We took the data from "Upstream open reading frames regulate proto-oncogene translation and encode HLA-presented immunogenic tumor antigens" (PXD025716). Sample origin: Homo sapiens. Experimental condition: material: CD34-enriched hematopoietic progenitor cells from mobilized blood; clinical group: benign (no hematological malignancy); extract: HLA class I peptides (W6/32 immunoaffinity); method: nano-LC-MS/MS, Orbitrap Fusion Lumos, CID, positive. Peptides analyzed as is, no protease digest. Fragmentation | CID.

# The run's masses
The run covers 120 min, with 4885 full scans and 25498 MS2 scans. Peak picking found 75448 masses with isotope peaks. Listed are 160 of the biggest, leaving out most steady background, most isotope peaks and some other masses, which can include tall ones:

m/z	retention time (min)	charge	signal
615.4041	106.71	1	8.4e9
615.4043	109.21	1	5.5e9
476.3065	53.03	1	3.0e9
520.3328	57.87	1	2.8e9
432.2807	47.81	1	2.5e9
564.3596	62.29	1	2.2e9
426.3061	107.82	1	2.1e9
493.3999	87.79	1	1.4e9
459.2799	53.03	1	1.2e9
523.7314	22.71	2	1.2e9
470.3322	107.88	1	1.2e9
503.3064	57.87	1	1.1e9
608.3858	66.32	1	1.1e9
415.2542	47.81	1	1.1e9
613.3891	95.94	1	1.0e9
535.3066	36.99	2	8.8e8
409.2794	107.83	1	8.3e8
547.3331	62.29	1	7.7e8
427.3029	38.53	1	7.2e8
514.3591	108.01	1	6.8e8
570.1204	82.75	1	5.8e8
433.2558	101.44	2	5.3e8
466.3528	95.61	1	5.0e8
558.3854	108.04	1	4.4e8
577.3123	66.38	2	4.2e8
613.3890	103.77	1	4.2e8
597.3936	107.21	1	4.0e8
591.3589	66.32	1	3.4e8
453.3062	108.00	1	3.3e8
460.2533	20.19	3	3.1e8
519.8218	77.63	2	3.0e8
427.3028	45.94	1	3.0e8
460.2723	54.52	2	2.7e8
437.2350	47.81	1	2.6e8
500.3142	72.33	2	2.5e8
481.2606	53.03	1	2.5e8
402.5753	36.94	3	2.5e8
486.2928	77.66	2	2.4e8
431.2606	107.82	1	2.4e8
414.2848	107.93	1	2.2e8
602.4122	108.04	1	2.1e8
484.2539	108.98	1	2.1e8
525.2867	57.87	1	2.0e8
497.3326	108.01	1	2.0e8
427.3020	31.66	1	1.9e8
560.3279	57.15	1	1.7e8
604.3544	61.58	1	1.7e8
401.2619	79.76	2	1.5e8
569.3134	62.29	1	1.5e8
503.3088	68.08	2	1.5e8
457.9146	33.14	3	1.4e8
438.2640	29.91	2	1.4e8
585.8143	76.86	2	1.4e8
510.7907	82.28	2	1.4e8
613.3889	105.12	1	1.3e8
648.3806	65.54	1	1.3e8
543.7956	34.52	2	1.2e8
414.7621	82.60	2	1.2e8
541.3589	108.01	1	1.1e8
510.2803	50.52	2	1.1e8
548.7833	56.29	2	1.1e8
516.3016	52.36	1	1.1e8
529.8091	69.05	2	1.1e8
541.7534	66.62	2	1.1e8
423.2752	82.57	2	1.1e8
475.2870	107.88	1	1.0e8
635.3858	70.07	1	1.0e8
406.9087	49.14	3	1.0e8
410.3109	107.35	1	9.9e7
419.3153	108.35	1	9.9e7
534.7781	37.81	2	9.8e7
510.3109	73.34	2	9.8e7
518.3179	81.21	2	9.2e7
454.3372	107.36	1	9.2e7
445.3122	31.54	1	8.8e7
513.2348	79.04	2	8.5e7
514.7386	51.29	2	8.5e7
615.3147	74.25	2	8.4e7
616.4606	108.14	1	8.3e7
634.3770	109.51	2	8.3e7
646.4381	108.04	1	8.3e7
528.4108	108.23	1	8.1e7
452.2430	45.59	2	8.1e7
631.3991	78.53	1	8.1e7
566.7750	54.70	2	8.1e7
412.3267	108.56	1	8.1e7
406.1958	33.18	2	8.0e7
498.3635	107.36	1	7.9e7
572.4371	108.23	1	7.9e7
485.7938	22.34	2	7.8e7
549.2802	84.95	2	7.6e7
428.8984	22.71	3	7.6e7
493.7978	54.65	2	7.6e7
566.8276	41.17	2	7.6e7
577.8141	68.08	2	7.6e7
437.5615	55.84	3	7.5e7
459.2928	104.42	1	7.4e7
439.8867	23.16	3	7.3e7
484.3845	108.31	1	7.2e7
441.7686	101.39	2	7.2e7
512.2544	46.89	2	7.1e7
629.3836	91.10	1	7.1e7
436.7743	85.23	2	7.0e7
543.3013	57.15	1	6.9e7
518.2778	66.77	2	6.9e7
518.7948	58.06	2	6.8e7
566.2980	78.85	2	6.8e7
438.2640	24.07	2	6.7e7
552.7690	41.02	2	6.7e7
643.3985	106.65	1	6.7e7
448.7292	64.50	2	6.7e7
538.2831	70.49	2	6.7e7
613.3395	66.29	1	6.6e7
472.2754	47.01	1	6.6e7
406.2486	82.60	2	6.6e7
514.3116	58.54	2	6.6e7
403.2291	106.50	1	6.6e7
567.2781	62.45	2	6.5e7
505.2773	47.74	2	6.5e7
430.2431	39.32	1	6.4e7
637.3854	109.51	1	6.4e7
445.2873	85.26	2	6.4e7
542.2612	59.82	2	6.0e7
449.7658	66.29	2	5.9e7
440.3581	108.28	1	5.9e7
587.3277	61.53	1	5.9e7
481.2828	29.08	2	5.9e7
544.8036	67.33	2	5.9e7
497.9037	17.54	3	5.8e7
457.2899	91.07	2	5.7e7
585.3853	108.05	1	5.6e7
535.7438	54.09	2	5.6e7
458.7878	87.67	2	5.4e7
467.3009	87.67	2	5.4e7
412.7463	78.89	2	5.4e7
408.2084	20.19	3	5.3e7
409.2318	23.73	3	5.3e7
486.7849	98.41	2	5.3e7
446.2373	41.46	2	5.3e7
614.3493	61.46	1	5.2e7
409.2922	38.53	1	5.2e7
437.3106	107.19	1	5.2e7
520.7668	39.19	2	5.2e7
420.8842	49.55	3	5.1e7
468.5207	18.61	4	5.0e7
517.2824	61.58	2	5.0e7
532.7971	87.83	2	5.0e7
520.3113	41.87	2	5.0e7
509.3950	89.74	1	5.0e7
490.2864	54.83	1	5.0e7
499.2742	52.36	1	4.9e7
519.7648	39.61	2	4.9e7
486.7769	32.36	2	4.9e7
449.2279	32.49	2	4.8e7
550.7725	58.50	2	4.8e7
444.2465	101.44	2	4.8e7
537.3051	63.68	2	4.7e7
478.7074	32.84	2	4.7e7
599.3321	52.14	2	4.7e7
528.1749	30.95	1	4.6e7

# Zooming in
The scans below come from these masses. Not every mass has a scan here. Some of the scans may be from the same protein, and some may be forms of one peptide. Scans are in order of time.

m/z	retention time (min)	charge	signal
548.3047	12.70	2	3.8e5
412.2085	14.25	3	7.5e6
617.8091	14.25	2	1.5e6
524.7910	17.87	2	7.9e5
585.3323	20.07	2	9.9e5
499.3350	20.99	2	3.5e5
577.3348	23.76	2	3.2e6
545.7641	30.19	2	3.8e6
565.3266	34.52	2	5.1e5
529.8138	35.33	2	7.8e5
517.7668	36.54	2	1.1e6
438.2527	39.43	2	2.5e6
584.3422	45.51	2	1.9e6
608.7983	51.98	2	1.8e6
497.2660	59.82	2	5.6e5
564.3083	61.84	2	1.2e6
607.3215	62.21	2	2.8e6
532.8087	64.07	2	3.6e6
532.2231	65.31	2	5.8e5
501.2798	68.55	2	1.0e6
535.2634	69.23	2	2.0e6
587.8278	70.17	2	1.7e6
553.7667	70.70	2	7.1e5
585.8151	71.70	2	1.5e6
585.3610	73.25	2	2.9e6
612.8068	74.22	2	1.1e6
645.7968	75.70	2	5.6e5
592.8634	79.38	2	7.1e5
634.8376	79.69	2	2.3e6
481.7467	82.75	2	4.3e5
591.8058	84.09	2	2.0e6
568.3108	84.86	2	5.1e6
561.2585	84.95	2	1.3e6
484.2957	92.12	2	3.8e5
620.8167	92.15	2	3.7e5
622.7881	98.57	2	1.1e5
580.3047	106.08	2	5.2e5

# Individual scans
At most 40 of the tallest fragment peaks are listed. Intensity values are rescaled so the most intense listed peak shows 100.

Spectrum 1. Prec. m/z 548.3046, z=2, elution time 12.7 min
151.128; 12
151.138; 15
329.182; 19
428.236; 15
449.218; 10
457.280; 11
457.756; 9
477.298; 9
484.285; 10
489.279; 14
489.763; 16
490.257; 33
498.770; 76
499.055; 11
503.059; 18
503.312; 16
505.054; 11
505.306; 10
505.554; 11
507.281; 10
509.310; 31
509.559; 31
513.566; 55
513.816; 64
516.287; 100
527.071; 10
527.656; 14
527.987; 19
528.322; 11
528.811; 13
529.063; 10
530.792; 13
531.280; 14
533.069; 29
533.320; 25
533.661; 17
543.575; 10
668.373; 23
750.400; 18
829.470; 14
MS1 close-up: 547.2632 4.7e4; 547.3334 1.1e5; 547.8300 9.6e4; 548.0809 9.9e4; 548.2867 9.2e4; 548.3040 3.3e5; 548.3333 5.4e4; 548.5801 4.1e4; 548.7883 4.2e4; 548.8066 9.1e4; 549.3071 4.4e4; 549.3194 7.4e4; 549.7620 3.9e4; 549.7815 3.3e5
Peptide call: RRDNPKPNV (90%)
Fragment ions:
y3	329.182
b3	428.236
y4	457.280
b8^2+	489.763
y6	668.373
b6-NH3	750.400

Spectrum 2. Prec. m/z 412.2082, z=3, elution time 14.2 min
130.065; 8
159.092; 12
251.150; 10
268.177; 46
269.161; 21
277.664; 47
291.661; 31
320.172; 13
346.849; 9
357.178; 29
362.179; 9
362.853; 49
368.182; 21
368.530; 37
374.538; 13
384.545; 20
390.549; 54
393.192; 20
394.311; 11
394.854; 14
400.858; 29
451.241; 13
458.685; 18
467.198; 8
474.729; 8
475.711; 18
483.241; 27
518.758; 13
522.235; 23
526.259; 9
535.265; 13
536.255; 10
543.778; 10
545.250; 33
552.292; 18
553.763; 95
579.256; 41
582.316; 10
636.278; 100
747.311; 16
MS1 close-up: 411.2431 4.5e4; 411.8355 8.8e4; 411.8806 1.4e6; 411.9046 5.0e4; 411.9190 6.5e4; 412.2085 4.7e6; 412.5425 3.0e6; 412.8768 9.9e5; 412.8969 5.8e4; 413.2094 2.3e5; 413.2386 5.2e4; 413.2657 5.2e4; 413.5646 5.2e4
Peptide call: KRWQGGERSM (99%)
Fragment ions:
imm. W	159.092
b2-NH3	268.177
b4-NH3^2+	291.661
b5-NH3^2+	320.172
y3	393.192
y8-NH3^2+	467.198
y8^2+	475.711
y4	522.235
y9-NH3^2+	545.250
y9^2+	553.763
y5	579.256
b4-NH3	582.316
y6	636.278
y7-NH3	747.311

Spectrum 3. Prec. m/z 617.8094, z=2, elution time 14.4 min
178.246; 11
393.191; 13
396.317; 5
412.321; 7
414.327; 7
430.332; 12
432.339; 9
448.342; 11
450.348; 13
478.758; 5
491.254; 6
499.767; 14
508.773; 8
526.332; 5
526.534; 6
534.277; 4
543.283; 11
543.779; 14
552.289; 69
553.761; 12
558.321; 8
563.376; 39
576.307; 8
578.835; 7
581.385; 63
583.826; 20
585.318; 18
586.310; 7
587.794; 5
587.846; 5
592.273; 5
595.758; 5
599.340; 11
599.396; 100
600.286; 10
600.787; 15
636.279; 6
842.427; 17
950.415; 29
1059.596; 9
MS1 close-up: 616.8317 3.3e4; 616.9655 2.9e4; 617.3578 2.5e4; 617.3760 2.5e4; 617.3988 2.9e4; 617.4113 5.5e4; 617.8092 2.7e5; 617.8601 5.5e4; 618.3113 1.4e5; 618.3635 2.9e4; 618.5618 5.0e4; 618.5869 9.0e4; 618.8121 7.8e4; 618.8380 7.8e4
The same neutral mass as scan 2, at another charge and at about the same time. The peaks in common include scan 2's y3, y6 and y9^2+.
Peptide call: KRWQGGERSM (99%)
Fragment ions:
y3	393.191
b8-NH3^2+	491.254
b8^2+	499.767
b9-H2O^2+	534.277
b9^2+	543.283
y9^2+	553.761
b4	599.340
y6	636.279
b7	842.427
y8	950.415

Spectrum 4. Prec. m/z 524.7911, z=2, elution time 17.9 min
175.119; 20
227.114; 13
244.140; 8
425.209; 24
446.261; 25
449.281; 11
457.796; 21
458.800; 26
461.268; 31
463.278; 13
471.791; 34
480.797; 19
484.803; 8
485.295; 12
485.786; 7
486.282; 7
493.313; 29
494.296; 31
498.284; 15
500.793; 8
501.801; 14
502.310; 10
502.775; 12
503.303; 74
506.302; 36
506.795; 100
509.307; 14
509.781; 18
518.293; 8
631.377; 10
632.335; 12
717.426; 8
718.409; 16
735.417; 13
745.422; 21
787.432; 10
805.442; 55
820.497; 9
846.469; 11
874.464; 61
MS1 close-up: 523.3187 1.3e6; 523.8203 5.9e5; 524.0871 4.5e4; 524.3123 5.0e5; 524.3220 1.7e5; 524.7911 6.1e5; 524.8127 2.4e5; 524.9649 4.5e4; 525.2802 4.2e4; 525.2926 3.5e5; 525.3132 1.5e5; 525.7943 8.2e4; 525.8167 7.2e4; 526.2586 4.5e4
Peptide call: SRSSITLER (99%)
Fragment ions:
y1	175.119
b2-NH3	227.114
b2	244.140
y4	518.293
y5	631.377
b6	632.335
a7	717.426
y6	718.409
b7	745.422
y7-H2O	787.432
y7	805.442
a8	846.469
b8	874.464

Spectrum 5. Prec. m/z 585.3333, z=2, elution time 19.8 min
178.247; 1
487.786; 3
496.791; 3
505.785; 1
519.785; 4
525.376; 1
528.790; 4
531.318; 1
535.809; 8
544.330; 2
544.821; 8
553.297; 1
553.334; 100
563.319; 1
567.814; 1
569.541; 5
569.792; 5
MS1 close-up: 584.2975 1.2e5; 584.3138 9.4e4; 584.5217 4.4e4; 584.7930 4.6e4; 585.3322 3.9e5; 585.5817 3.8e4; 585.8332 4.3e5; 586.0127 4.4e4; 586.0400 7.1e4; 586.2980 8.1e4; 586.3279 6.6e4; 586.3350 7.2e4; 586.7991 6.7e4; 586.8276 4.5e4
Peptide call: RRM[+15.9949]LVQTHL (60%)
Fragment ions:
b8^2+	519.785
precursor-CH4SO^2+	553.334

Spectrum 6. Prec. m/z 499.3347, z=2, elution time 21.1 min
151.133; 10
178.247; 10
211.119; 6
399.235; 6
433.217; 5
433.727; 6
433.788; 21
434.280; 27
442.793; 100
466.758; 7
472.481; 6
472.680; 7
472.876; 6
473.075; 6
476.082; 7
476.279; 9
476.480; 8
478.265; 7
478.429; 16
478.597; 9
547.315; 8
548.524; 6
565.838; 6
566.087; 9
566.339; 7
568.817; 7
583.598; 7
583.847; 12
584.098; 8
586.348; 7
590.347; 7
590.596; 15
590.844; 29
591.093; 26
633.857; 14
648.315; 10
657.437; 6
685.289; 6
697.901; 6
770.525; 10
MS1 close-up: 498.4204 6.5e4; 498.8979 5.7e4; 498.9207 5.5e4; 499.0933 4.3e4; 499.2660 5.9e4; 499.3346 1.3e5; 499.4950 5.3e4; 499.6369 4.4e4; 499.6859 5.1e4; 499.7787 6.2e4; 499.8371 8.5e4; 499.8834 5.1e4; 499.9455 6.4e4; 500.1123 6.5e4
Peptide call: ARIAKGLRL (90%)
Fragment ions:
b2-NH3	211.119
b8^2+	433.788
y6	657.437
y7	770.525

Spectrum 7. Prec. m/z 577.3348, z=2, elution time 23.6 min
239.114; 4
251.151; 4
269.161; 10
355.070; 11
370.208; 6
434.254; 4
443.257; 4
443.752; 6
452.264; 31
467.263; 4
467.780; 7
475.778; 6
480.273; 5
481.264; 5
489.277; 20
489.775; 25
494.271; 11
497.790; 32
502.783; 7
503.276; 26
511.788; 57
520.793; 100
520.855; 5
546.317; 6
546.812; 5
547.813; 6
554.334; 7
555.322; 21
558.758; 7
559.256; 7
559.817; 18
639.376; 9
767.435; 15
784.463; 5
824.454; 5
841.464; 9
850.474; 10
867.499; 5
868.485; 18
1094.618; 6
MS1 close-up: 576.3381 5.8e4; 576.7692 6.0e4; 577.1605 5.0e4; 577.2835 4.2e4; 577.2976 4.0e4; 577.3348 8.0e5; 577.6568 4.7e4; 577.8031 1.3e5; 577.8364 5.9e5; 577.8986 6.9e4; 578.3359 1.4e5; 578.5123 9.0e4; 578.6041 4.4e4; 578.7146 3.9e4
Peptide call: RRMLVQTHL (99%)
Fragment ions:
y2-H2O	251.151
y2	269.161
y3	370.208
b7-H2O^2+	434.254
b7^2+	443.257
b8-H2O^2+	502.783
b8-NH3^2+	503.276
b8^2+	511.788
b5-NH3	639.376
b6-NH3	767.435
b6	784.463
y7	841.464
b7-H2O	867.499
b7-NH3	868.485

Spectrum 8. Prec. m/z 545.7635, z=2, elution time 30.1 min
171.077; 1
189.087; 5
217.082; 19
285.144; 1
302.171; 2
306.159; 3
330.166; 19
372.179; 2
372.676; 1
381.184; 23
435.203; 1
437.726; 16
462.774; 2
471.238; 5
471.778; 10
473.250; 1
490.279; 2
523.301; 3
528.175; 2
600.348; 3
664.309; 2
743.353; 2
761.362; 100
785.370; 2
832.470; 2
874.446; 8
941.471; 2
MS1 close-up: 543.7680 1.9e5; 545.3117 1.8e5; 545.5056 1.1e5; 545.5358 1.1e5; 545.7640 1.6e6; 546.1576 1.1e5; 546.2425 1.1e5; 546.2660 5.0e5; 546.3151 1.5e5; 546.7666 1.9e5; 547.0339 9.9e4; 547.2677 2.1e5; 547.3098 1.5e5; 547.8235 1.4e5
Peptide call: SEIPQTERM (99%)
Fragment ions:
a2	189.087
b2	217.082
a3	302.171
y2	306.159
b3	330.166
y6-H2O^2+	372.179
y6^2+	381.184
y3	435.203
y7^2+	437.726
b8^2+	471.238
y5	664.309
y6-H2O	743.353
y6	761.362
b7	785.370
y7	874.446
b8	941.471

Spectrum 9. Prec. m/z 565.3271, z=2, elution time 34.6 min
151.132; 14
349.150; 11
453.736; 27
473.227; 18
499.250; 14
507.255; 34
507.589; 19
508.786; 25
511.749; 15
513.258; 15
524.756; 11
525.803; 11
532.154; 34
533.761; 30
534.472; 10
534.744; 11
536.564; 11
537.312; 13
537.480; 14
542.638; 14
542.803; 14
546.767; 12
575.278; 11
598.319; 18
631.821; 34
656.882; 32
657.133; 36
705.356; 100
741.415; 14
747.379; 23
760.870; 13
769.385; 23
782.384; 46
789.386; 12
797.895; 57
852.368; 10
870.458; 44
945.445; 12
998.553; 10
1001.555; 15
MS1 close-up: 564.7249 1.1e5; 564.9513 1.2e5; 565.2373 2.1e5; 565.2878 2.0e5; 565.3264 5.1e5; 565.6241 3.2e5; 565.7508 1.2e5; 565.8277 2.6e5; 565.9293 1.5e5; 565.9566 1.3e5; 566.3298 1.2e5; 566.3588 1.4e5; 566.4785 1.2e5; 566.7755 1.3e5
Peptide call: KLEEQLEKI (50%); else KLQEEIEKI (10%)
The fragments do not clearly separate these candidates.
Fragment ions, assuming the first:
b6	741.415
b7	870.458
b8	998.553
y8	1001.555

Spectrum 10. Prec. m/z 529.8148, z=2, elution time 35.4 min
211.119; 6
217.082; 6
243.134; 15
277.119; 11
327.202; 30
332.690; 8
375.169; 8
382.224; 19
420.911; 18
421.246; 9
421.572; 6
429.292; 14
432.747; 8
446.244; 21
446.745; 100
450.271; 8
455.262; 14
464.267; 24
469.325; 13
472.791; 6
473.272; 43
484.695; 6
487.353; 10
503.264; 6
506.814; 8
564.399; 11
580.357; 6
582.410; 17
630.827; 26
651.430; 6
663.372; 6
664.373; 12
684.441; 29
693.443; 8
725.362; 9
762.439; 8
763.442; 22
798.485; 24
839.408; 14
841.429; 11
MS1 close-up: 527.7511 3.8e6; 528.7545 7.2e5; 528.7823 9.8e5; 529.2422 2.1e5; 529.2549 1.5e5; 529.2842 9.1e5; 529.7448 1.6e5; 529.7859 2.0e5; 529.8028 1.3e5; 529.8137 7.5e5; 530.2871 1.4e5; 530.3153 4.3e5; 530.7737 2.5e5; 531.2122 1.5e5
Peptide call: ARLKLSEEL (99%)
Fragment ions:
b2-NH3	211.119
y2-H2O	243.134
b8-H2O^2+	455.262
b8^2+	464.267
b4	469.325
b5-H2O	564.399
b5	582.410
b6-H2O	651.430
b7	798.485

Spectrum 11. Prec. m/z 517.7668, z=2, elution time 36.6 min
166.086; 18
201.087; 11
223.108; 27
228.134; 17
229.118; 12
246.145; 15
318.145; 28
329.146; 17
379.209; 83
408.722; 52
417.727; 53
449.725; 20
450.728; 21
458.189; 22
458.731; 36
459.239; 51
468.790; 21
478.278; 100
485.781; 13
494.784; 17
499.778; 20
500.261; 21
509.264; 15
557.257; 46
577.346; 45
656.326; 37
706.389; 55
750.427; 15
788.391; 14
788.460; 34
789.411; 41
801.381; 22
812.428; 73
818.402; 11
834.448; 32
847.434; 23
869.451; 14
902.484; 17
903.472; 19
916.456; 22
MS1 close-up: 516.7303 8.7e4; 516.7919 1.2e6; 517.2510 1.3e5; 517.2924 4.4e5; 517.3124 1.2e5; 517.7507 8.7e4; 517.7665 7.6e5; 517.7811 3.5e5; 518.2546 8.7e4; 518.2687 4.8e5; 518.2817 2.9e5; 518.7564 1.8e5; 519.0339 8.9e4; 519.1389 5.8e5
Peptide call: AEQEVVRGF (99%)
Fragment ions:
y1	166.086
b2	201.087
y2	223.108
int EV	229.118
b3	329.146
y3	379.209
y7-H2O^2+	408.722
y7^2+	417.727
b4	458.189
y4	478.278
b5	557.257
y5	577.346
b6	656.326
y6	706.389
b7	812.428
y7	834.448
b8	869.451

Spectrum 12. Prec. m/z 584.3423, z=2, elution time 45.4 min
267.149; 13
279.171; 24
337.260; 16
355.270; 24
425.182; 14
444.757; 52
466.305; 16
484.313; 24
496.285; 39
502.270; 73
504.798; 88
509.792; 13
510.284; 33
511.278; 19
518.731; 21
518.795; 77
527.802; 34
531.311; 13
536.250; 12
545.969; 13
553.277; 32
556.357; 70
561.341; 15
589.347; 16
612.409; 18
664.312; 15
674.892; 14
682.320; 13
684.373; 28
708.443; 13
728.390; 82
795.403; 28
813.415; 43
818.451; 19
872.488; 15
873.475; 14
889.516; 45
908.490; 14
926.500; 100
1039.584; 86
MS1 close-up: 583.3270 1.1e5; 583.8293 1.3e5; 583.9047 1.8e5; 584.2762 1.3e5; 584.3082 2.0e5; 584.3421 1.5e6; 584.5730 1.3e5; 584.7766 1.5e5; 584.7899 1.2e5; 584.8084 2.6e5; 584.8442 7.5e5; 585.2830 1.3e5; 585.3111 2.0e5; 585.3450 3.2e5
Peptide call: KLIEKNYFL (99%)
Fragment ions:
y2	279.171
b3-H2O	337.260
b3	355.270
int NYF	425.182
b4-H2O	466.305
b4	484.313
b8-H2O^2+	509.792
b8-NH3^2+	510.284
b8^2+	518.795
int KNYF	553.277
b5	612.409
y5	684.373
b6-H2O	708.443
y6-H2O	795.403
y6	813.415
b7-NH3	872.488
b7	889.516
y7-H2O	908.490
y7	926.500
y8	1039.584

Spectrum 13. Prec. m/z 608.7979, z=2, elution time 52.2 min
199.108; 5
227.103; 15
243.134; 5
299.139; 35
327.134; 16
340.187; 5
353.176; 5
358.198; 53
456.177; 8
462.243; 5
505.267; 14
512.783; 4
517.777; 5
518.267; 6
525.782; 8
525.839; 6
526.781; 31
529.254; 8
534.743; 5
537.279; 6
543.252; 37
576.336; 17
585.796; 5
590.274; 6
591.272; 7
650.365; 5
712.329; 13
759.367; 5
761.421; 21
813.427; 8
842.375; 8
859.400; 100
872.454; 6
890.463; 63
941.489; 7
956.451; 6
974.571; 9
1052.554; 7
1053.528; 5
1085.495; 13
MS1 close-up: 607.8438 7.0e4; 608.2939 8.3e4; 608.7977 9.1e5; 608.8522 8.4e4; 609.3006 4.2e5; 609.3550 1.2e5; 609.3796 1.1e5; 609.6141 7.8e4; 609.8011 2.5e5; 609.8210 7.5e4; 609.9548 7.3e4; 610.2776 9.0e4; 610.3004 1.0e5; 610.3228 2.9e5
Peptide call: YYEKQFPEI (99%)
Fragment ions:
int PE-CO	199.108
int PE	227.103
y2-H2O	243.134
a2	299.139
b2	327.134
y3-H2O	340.187
y3	358.198
b3	456.177
y4	505.267
y8-H2O^2+	518.267
b8-NH3^2+	534.743
b8^2+	543.252
b5	712.329
y6	761.421
b6-NH3	842.375
b6	859.400
y7-H2O	872.454
y7	890.463
b7	956.451
y8	1053.528
b8	1085.495
Probable co-eluting peptide: IYQYIQSRF (2+), giving y4 537.279, y5 650.365, y6 813.427, y7 941.489, b8 1052.554

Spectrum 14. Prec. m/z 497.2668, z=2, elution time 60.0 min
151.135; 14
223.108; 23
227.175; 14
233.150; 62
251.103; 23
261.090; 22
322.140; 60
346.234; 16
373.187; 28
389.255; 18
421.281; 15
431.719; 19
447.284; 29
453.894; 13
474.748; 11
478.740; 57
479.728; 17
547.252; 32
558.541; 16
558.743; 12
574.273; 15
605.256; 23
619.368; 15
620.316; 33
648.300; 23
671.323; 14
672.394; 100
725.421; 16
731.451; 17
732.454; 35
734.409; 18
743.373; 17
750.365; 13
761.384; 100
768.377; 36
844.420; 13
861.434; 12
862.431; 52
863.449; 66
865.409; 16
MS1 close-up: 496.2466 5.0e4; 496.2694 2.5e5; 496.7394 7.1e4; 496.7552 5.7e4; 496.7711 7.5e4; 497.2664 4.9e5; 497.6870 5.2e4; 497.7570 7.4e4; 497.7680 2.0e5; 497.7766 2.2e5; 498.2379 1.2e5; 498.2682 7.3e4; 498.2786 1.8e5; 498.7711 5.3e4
Peptide call: SYAPQTITI (99%)
Fragment ions:
a2	223.108
y2	233.150
b2	251.103
b3	322.140
y3	346.234
y4	447.284
b5	547.252
b6	648.300
y6	672.394
y7-H2O	725.421
b7-H2O	743.373
b7	761.384
b8-H2O	844.420
b8	862.431

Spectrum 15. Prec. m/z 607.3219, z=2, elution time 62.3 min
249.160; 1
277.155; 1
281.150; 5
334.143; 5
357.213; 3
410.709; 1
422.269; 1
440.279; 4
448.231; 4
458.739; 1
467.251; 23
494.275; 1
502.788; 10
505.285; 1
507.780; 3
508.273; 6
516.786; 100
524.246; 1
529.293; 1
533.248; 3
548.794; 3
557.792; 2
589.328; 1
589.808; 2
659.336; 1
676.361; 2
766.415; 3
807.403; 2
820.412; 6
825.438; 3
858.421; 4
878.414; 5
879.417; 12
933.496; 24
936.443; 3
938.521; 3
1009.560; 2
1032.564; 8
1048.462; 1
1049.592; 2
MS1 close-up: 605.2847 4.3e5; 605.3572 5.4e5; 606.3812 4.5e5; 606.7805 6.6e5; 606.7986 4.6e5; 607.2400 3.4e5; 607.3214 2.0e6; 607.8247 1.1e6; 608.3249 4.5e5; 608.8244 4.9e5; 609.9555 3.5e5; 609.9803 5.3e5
Peptide call: RQYPFQIVY (99%)
Fragment ions:
y2	281.150
b6^2+	410.709
b3	448.231
b7-NH3^2+	458.739
b7^2+	467.251
b8-H2O^2+	507.780
b8-NH3^2+	508.273
b8^2+	516.786
y6	766.415
b6	820.412
b7	933.496
b8	1032.564

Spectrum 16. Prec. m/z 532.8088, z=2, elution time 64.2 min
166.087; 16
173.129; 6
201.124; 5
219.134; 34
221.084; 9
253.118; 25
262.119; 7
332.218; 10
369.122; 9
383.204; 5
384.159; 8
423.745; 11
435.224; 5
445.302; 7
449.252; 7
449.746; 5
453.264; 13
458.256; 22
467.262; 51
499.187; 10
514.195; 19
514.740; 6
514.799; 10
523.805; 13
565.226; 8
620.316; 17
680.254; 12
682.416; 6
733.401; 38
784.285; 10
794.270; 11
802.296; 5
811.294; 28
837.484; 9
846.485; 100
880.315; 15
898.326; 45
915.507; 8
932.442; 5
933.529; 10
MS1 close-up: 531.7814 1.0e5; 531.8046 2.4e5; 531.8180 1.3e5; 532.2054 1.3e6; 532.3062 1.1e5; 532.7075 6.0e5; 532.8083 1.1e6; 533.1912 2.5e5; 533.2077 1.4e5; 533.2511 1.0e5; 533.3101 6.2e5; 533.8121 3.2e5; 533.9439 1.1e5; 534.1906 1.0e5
Peptide call: TRFSQILSL (99%)
Fragment ions:
y2-H2O	201.124
y2	219.134
y3	332.218
b7^2+	423.745
y4	445.302
b8-H2O^2+	458.256
b8^2+	467.262
precursor-H2O^2+	523.805
b5	620.316
b6	733.401
b7	846.485
b8-H2O	915.507
Probable co-eluting peptide: NFDSTDMSF (2+), giving y1 166.087, y2 253.118, b2 262.119, y3 384.159, y4 499.187, b5 565.226, b6 680.254, y7 802.296, b7 811.294, b8 898.326

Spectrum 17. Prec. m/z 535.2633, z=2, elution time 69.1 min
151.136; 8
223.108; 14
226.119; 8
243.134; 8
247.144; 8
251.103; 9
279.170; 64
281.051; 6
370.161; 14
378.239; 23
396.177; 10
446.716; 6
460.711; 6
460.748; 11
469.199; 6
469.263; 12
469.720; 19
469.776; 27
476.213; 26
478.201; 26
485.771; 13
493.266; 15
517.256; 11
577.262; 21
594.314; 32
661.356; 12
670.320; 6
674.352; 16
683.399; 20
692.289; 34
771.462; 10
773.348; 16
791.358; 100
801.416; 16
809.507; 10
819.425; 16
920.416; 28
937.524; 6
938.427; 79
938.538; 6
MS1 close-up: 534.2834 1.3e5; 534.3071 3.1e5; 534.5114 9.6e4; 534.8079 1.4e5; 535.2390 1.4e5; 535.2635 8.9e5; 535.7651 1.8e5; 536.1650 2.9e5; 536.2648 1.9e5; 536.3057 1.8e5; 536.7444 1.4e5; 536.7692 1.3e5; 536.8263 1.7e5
Peptide call: SYPQTDVFL (99%)
Fragment ions:
a2	223.108
int PQ	226.119
int VF	247.144
b2	251.103
y2	279.170
y3	378.239
b4	476.213
y4	493.266
b5	577.262
y5	594.314
b6	692.289
b7-H2O	773.348
b7	791.358
y7-H2O	801.416
y7	819.425
b8-H2O	920.416
b8	938.427

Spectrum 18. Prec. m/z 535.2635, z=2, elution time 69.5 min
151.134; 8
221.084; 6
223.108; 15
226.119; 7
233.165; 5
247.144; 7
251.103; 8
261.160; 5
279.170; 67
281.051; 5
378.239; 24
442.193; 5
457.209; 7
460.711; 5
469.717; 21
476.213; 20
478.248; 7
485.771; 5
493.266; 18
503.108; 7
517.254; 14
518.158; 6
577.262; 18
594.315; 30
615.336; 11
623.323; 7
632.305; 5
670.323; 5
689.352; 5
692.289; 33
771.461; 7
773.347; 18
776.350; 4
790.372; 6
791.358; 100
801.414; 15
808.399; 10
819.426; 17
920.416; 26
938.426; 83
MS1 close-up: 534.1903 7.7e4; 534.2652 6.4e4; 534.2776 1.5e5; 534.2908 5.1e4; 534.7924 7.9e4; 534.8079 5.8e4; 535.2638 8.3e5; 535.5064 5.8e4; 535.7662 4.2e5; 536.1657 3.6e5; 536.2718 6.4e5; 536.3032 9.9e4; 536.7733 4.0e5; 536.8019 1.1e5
Same precursor as scan 17 and at about the same time. The peaks in common include scan 17's b6, b7, b8, y2, y3, y4, y5 and y7.
Peptide call: SYPQTDVFL (99%)
Fragment ions:
a2	223.108
int PQ	226.119
int VF	247.144
b2	251.103
y2-H2O	261.160
y2	279.170
y3	378.239
int PQTD	442.193
b4	476.213
y4	493.266
b5	577.262
y5	594.315
b6	692.289
b7-H2O	773.347
b7	791.358
y7-H2O	801.414
y7	819.426
b8-H2O	920.416
b8	938.426

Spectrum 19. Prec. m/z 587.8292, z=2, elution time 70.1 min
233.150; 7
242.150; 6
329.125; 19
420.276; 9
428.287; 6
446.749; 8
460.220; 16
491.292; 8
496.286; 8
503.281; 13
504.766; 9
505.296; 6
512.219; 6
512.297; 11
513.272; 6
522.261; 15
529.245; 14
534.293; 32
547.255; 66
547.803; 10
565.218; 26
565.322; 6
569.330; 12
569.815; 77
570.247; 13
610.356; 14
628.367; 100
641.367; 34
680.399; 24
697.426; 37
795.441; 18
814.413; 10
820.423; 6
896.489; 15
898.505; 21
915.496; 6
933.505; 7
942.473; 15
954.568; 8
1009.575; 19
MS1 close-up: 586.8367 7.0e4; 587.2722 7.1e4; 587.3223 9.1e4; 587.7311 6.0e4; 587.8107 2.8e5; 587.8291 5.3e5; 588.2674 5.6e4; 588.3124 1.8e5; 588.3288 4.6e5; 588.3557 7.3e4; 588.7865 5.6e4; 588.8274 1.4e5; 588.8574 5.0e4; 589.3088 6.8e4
Peptide call: LYNKYITLF (90%)
Fragment ions:
b8-H2O^2+	496.286
b6	795.441
b7	896.489
y7	898.505
b8	1009.575

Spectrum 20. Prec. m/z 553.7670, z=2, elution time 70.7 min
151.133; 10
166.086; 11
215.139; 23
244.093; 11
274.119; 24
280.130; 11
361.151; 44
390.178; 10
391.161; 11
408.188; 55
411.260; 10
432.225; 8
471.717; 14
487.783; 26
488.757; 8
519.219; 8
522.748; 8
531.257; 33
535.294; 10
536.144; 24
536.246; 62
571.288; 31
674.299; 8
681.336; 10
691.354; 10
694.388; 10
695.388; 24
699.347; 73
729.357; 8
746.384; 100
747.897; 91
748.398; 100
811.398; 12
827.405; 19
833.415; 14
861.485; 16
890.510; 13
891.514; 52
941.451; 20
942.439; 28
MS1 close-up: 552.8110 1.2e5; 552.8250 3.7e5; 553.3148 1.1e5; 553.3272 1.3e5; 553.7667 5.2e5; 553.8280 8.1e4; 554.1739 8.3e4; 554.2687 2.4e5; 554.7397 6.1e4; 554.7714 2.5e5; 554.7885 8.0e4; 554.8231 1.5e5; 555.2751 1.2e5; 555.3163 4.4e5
Peptide call: SWSPLQQNF (99%)
Fragment ions:
y1	166.086
b2	274.119
y2	280.130
b3	361.151
y3-H2O	390.178
y3-NH3	391.161
y3	408.188
y4-NH3	519.219
y4	536.246
b5	571.288
b6-H2O	681.336
b6	699.347
y6-NH3	729.357
y6	746.384
b7	827.405
y7	833.415
b8	941.451

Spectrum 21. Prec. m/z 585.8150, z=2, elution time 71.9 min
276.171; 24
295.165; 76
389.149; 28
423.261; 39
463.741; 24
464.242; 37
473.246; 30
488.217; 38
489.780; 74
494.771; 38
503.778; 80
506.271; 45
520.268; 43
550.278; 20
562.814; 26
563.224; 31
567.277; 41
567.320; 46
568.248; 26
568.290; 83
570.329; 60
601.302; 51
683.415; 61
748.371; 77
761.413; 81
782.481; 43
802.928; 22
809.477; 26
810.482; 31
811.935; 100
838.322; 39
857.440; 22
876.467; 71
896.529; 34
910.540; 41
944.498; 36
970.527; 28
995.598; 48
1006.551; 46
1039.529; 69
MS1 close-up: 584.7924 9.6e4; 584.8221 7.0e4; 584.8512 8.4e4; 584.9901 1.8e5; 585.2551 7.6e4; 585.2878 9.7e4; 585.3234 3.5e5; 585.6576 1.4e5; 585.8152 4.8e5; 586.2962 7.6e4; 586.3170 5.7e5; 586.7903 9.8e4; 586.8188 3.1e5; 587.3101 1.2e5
Peptide call: MEQVIFKYL (99%)
Fragment ions:
y2	295.165
b3	389.149
y3	423.261
b4	488.217
b8^2+	520.268
y4	570.329
b5	601.302
y5	683.415
b6	748.371
y6	782.481
b7	876.467
y7	910.540
b8	1039.529

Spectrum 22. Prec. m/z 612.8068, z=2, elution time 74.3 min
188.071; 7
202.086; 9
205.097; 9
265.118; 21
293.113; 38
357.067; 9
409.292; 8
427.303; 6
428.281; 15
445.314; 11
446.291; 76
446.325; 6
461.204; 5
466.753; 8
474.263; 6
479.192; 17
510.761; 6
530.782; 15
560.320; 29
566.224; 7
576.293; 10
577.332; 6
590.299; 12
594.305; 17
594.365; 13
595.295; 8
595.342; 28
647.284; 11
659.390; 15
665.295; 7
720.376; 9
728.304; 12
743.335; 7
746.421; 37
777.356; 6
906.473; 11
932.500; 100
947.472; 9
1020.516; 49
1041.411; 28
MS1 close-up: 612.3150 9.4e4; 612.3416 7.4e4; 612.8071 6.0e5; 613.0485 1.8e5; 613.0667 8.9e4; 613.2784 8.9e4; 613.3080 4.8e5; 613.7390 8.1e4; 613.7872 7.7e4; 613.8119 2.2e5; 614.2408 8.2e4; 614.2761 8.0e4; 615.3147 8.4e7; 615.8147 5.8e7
Peptide call: YEWSVKLNW (99%)
Fragment ions:
y1	205.097
a2	265.118
b2	293.113
y7^2+	466.753
b3	479.192
b8^2+	510.761
y4	560.320
b4	566.224
b5-H2O	647.284
y5	659.390
b5	665.295
y6	746.421
b7	906.473
y7	932.500
b8	1020.516

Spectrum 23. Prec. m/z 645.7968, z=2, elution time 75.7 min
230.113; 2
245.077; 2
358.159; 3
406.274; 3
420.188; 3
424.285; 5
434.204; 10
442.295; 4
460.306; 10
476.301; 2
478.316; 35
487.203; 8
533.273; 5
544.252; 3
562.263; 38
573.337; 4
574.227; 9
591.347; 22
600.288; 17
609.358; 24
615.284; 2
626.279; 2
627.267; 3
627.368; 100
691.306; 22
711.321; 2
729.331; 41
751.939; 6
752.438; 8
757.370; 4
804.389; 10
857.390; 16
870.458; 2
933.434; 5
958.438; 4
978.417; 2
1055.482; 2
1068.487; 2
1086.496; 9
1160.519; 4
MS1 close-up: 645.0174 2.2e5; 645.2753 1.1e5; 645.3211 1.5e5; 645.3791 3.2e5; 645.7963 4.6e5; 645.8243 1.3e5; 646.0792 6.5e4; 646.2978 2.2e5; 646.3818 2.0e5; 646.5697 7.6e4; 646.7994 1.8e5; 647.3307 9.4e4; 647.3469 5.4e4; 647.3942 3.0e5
Peptide call: DEIELEGATQW (99%)
Fragment ions:
int TQ	230.113
b2	245.077
b3	358.159
y3	434.204
b4	487.203
y5-H2O	544.252
y5	562.263
b5	600.288
y6	691.306
b6-H2O	711.321
b6	729.331
y7	804.389
b8	857.390
y8	933.434
b9	958.438
b10-H2O	1068.487
b10	1086.496

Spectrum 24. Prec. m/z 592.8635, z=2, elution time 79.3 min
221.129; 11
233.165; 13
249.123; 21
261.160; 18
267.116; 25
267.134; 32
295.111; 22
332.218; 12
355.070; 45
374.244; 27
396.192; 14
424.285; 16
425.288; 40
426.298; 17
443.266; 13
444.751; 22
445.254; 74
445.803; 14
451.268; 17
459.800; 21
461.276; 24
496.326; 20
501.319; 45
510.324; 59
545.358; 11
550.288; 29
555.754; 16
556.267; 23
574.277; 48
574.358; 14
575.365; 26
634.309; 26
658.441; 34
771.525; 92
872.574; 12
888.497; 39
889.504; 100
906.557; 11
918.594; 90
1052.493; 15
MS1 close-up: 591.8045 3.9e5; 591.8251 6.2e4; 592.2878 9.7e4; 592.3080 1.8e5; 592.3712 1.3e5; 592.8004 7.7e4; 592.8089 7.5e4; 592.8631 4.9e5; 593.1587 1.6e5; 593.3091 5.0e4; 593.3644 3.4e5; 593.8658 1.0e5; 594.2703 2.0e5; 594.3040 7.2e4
Peptide call: KRFLLLFTF (99%)
Fragment ions:
y2-H2O	249.123
y2	267.134
int FLL	374.244
y3-H2O	396.192
b7^2+	459.800
b8-H2O^2+	501.319
b8^2+	510.324
b4	545.358
b5	658.441
b6	771.525
b7	918.594

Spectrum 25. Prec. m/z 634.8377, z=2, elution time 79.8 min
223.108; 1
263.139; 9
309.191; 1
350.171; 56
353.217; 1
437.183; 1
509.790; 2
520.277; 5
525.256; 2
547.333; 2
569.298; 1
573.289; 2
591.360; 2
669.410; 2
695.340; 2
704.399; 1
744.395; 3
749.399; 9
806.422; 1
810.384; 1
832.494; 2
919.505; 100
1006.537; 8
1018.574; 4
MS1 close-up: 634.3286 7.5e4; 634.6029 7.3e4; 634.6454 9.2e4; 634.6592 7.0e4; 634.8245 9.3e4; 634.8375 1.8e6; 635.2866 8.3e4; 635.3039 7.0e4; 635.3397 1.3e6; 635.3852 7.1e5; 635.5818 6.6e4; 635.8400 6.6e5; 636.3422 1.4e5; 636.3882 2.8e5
Peptide call: SYWKALGISPF (99%)
Fragment ions:
a2	223.108
y2	263.139
y3	350.171
b3	437.183
y9^2+	509.790
y5	520.277
y7	704.399
b6	749.399
b7	806.422
y8	832.494
b8	919.505
b9	1006.537
y9	1018.574

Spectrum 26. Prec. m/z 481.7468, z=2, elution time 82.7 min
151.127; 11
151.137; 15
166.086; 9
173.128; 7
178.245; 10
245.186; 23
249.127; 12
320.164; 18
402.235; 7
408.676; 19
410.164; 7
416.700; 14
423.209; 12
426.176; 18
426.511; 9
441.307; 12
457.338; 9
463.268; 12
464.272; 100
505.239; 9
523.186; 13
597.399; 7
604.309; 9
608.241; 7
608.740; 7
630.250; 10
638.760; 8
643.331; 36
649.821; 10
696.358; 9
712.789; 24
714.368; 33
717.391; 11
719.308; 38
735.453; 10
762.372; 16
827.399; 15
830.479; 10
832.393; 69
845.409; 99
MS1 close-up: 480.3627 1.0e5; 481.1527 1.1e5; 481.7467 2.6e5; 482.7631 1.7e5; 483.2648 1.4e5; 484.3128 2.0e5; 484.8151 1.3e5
Peptide call: SILDDVAMV (99%)
Fragment ions:
a2	173.128
y2	249.127
y3	320.164
b6	643.331
b7-H2O	696.358
b7	714.368
y7	762.372
b8-H2O	827.399
b8	845.409

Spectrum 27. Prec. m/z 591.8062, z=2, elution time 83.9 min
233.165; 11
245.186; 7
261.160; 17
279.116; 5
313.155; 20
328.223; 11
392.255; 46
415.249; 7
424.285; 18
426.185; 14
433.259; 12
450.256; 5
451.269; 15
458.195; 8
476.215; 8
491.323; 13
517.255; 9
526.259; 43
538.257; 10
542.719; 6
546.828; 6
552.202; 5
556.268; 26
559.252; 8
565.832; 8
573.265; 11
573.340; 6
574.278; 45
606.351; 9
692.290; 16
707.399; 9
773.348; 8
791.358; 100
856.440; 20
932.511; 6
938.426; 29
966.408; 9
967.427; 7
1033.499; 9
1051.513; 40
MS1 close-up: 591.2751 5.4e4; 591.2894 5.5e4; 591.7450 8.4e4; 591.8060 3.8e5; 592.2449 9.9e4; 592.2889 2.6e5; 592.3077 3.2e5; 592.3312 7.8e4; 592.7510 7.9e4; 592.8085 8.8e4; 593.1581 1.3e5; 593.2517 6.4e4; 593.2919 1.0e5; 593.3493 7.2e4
Relative to scan 18, this peptide measures about 113.09 Da heavier. Recurring here: scan 18's b4, b6, b7 and b8. Moved by the same mass: scan 18's y2 to 392.255 (y3 here), y3 to 491.323 (y4 here), y4 to 606.351 (y5 here), y5 to 707.399 (y6 here), y7 to 932.511 (y8 here).
Peptide call: SYPQTDVFLI (99%)
Fragment ions:
int FL-CO	233.165
y2	245.186
int FL	261.160
y3	392.255
b4	476.215
y4	491.323
b5-H2O	559.252
y5	606.351
b6	692.290
y6	707.399
b7-H2O	773.348
b7	791.358
y8	932.511
b8	938.426
b9-H2O	1033.499
b9	1051.513

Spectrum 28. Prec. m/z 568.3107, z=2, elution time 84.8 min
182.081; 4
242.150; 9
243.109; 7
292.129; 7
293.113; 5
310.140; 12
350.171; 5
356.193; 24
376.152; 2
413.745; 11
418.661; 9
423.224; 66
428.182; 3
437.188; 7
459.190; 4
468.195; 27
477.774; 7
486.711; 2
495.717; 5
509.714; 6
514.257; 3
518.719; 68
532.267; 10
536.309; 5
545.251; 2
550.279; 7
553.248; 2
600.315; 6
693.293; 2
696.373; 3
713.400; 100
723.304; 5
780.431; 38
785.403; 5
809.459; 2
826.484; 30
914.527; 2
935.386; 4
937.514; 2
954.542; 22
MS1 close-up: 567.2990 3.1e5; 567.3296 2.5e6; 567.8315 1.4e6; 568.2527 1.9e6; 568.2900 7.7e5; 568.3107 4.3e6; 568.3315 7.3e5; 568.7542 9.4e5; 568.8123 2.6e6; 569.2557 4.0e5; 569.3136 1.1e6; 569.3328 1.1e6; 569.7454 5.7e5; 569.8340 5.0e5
Peptide call: NQIPFIIQY (99%)
Fragment ions:
y1	182.081
int QI	242.150
b2	243.109
y2-H2O	292.129
y2-NH3	293.113
y2	310.140
b3	356.193
y3	423.224
y4	536.309
b5	600.315
b6-NH3	696.373
b6	713.400
y6	780.431
b7-NH3	809.459
b7	826.484
b8-NH3	937.514
b8	954.542

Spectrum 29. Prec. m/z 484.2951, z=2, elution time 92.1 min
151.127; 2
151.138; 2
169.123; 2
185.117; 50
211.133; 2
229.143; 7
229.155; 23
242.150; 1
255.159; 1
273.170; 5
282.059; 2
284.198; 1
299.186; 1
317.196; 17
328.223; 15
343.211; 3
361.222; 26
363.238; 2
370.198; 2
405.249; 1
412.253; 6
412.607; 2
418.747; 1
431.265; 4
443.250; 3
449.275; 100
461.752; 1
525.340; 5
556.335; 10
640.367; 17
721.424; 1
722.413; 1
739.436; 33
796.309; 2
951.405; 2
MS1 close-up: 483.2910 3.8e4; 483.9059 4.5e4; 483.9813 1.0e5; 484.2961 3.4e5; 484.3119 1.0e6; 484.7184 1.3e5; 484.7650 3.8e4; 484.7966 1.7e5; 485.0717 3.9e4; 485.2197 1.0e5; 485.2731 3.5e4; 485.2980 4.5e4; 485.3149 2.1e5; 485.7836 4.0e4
Peptide call: GLLQLDVPL (99%)
Fragment ions:
y2	229.155
b3	284.198
y3	328.223
b4	412.253
y4	443.250
b5	525.340
y5	556.335
b6	640.367
b7-H2O	721.424
b7-NH3	722.413
b7	739.436

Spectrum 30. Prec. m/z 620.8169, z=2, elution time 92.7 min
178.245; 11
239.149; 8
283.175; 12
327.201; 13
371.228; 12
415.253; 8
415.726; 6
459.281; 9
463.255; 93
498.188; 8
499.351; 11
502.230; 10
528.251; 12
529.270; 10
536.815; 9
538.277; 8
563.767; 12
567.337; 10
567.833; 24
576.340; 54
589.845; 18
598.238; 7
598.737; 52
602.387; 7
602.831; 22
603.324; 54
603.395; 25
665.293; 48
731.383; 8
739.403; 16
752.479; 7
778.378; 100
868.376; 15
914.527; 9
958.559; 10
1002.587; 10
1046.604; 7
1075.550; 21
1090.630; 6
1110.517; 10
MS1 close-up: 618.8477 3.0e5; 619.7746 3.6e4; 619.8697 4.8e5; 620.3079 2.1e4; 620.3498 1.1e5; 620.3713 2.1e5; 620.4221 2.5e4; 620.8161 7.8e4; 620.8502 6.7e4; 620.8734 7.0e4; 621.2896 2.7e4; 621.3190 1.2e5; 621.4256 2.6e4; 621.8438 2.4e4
Peptide call: AFPGEYIPTVF (90%)
Fragment ions:
y4	463.255
b5	502.230
y5	576.340
b6	665.293
y6	739.403
b7	778.378
b10	1075.550

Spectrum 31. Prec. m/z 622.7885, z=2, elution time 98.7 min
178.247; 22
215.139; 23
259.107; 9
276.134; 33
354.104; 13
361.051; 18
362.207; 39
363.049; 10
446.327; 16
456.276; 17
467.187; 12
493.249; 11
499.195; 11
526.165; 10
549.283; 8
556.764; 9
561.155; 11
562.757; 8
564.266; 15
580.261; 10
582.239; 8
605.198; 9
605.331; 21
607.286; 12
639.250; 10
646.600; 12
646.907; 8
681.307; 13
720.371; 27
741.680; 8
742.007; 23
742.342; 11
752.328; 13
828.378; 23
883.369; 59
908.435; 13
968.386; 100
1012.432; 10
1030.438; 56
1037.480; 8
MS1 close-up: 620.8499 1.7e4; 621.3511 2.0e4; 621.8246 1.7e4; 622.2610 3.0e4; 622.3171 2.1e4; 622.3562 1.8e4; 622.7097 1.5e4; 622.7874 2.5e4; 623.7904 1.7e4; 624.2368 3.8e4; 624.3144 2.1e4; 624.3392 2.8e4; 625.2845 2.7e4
Peptide call: SLSEFGMMFPV (99%)
Fragment ions:
y2	215.139
y3	362.207
y4	493.249
b5	564.266
y6	681.307
b7	752.328
y7	828.378
b8	883.369
b9-H2O	1012.432
b9	1030.438

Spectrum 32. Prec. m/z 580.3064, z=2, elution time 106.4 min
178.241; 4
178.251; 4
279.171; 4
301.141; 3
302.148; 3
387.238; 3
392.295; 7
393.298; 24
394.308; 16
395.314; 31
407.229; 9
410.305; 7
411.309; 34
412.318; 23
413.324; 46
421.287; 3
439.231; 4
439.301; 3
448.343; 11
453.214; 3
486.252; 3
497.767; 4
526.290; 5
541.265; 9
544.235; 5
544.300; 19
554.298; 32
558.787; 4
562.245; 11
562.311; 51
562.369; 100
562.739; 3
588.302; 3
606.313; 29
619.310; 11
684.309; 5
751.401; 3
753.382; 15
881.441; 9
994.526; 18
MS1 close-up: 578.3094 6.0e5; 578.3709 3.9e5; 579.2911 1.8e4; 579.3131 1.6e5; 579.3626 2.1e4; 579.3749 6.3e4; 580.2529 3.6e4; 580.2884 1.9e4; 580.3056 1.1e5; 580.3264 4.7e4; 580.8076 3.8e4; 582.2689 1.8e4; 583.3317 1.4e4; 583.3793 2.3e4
Peptide call: LYDTIFQIF (99%)
Fragment ions:
y2	279.171
y3	407.229
y4	554.298
b5-H2O	588.302
b5	606.313
y6-NH3	751.401
b6	753.382
b7	881.441
b8	994.526

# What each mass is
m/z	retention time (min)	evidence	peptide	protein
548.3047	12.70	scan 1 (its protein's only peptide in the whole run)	RRDNPKPNV	KGD4 (rests on one peptide)
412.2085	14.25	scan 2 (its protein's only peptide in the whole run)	KRWQGGERSM	SAFB (rests on one peptide)
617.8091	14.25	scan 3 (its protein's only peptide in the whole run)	KRWQGGERSM	SAFB (rests on one peptide)
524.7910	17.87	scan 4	SRSSITLER	FGR
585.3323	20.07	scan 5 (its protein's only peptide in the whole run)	RRM[+15.9949]LVQTHL (uncertain)	SEPTIN1, if the peptide is right (rests on one peptide)
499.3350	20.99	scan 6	ARIAKGLRL	RPL29
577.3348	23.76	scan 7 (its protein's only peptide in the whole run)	RRMLVQTHL	SEPTIN1 (rests on one peptide)
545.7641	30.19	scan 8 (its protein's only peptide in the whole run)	SEIPQTERM	SARNP (rests on one peptide)
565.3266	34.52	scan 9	KLEEQLEKI (uncertain)	CIT, if the peptide is right
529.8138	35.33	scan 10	ARLKLSEEL	ACTR3
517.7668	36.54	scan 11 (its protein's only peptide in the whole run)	AEQEVVRGF	SHISAL2A (rests on one peptide)
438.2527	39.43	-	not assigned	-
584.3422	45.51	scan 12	KLIEKNYFL	DDX18
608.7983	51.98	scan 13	YYEKQFPEI	NCOR1 (or a close relative)
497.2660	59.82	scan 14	SYAPQTITI	SIGLEC5
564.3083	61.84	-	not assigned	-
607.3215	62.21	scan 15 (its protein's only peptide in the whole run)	RQYPFQIVY	BMX (rests on one peptide)
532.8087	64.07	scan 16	TRFSQILSL	MYO18A
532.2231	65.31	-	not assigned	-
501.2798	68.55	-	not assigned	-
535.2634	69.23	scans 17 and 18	SYPQTDVFL	RAC2 (or a close relative)
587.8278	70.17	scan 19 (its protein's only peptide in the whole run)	LYNKYITLF	STAMBP (rests on one peptide)
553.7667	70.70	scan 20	SWSPLQQNF	EZH1 (or a close relative)
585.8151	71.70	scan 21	MEQVIFKYL	ACTR3
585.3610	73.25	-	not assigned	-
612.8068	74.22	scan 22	YEWSVKLNW	AHSA1
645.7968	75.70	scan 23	DEIELEGATQW	VCAN
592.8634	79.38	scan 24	KRFLLLFTF	DDX18
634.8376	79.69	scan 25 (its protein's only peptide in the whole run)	SYWKALGISPF	TTR (rests on one peptide)
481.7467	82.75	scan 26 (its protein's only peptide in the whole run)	SILDDVAMV	RBM25 (rests on one peptide)
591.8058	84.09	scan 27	SYPQTDVFLI	RAC2 (or a close relative)
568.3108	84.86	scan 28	NQIPFIIQY	MX2
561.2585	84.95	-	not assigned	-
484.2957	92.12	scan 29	GLLQLDVPL	MYO18A
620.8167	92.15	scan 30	AFPGEYIPTVF	RAC2 (or a close relative)
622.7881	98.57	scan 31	SLSEFGMMFPV	SH3BP5
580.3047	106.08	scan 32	LYDTIFQIF	CASP4 (or a close relative)

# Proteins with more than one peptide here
- Scans 10 and 21: 2 peptides of Actin-related protein 3 (ACTR3, P61158). These scans cover residues 93-101 and 345-353 of its 418 residues.
- Scans 12 and 24: 2 peptides of ATP-dependent RNA helicase DDX18 (DDX18, Q9NVP1). These scans cover residues 411-419 and 567-575 of its 670 residues.
- Scans 16 and 29: 2 peptides of Unconventional myosin-XVIIIa (MYO18A, Q92614). These scans cover residues 554-562 and 1083-1091 of its 2054 residues.
- Scans 17, 18, 27 and 30: 3 peptides of Ras-related C3 botulinum toxin substrate 2 (RAC2, P15153). These scans cover residues 27-37 and 71-80 of its 192 residues. Each could also come from a close relative.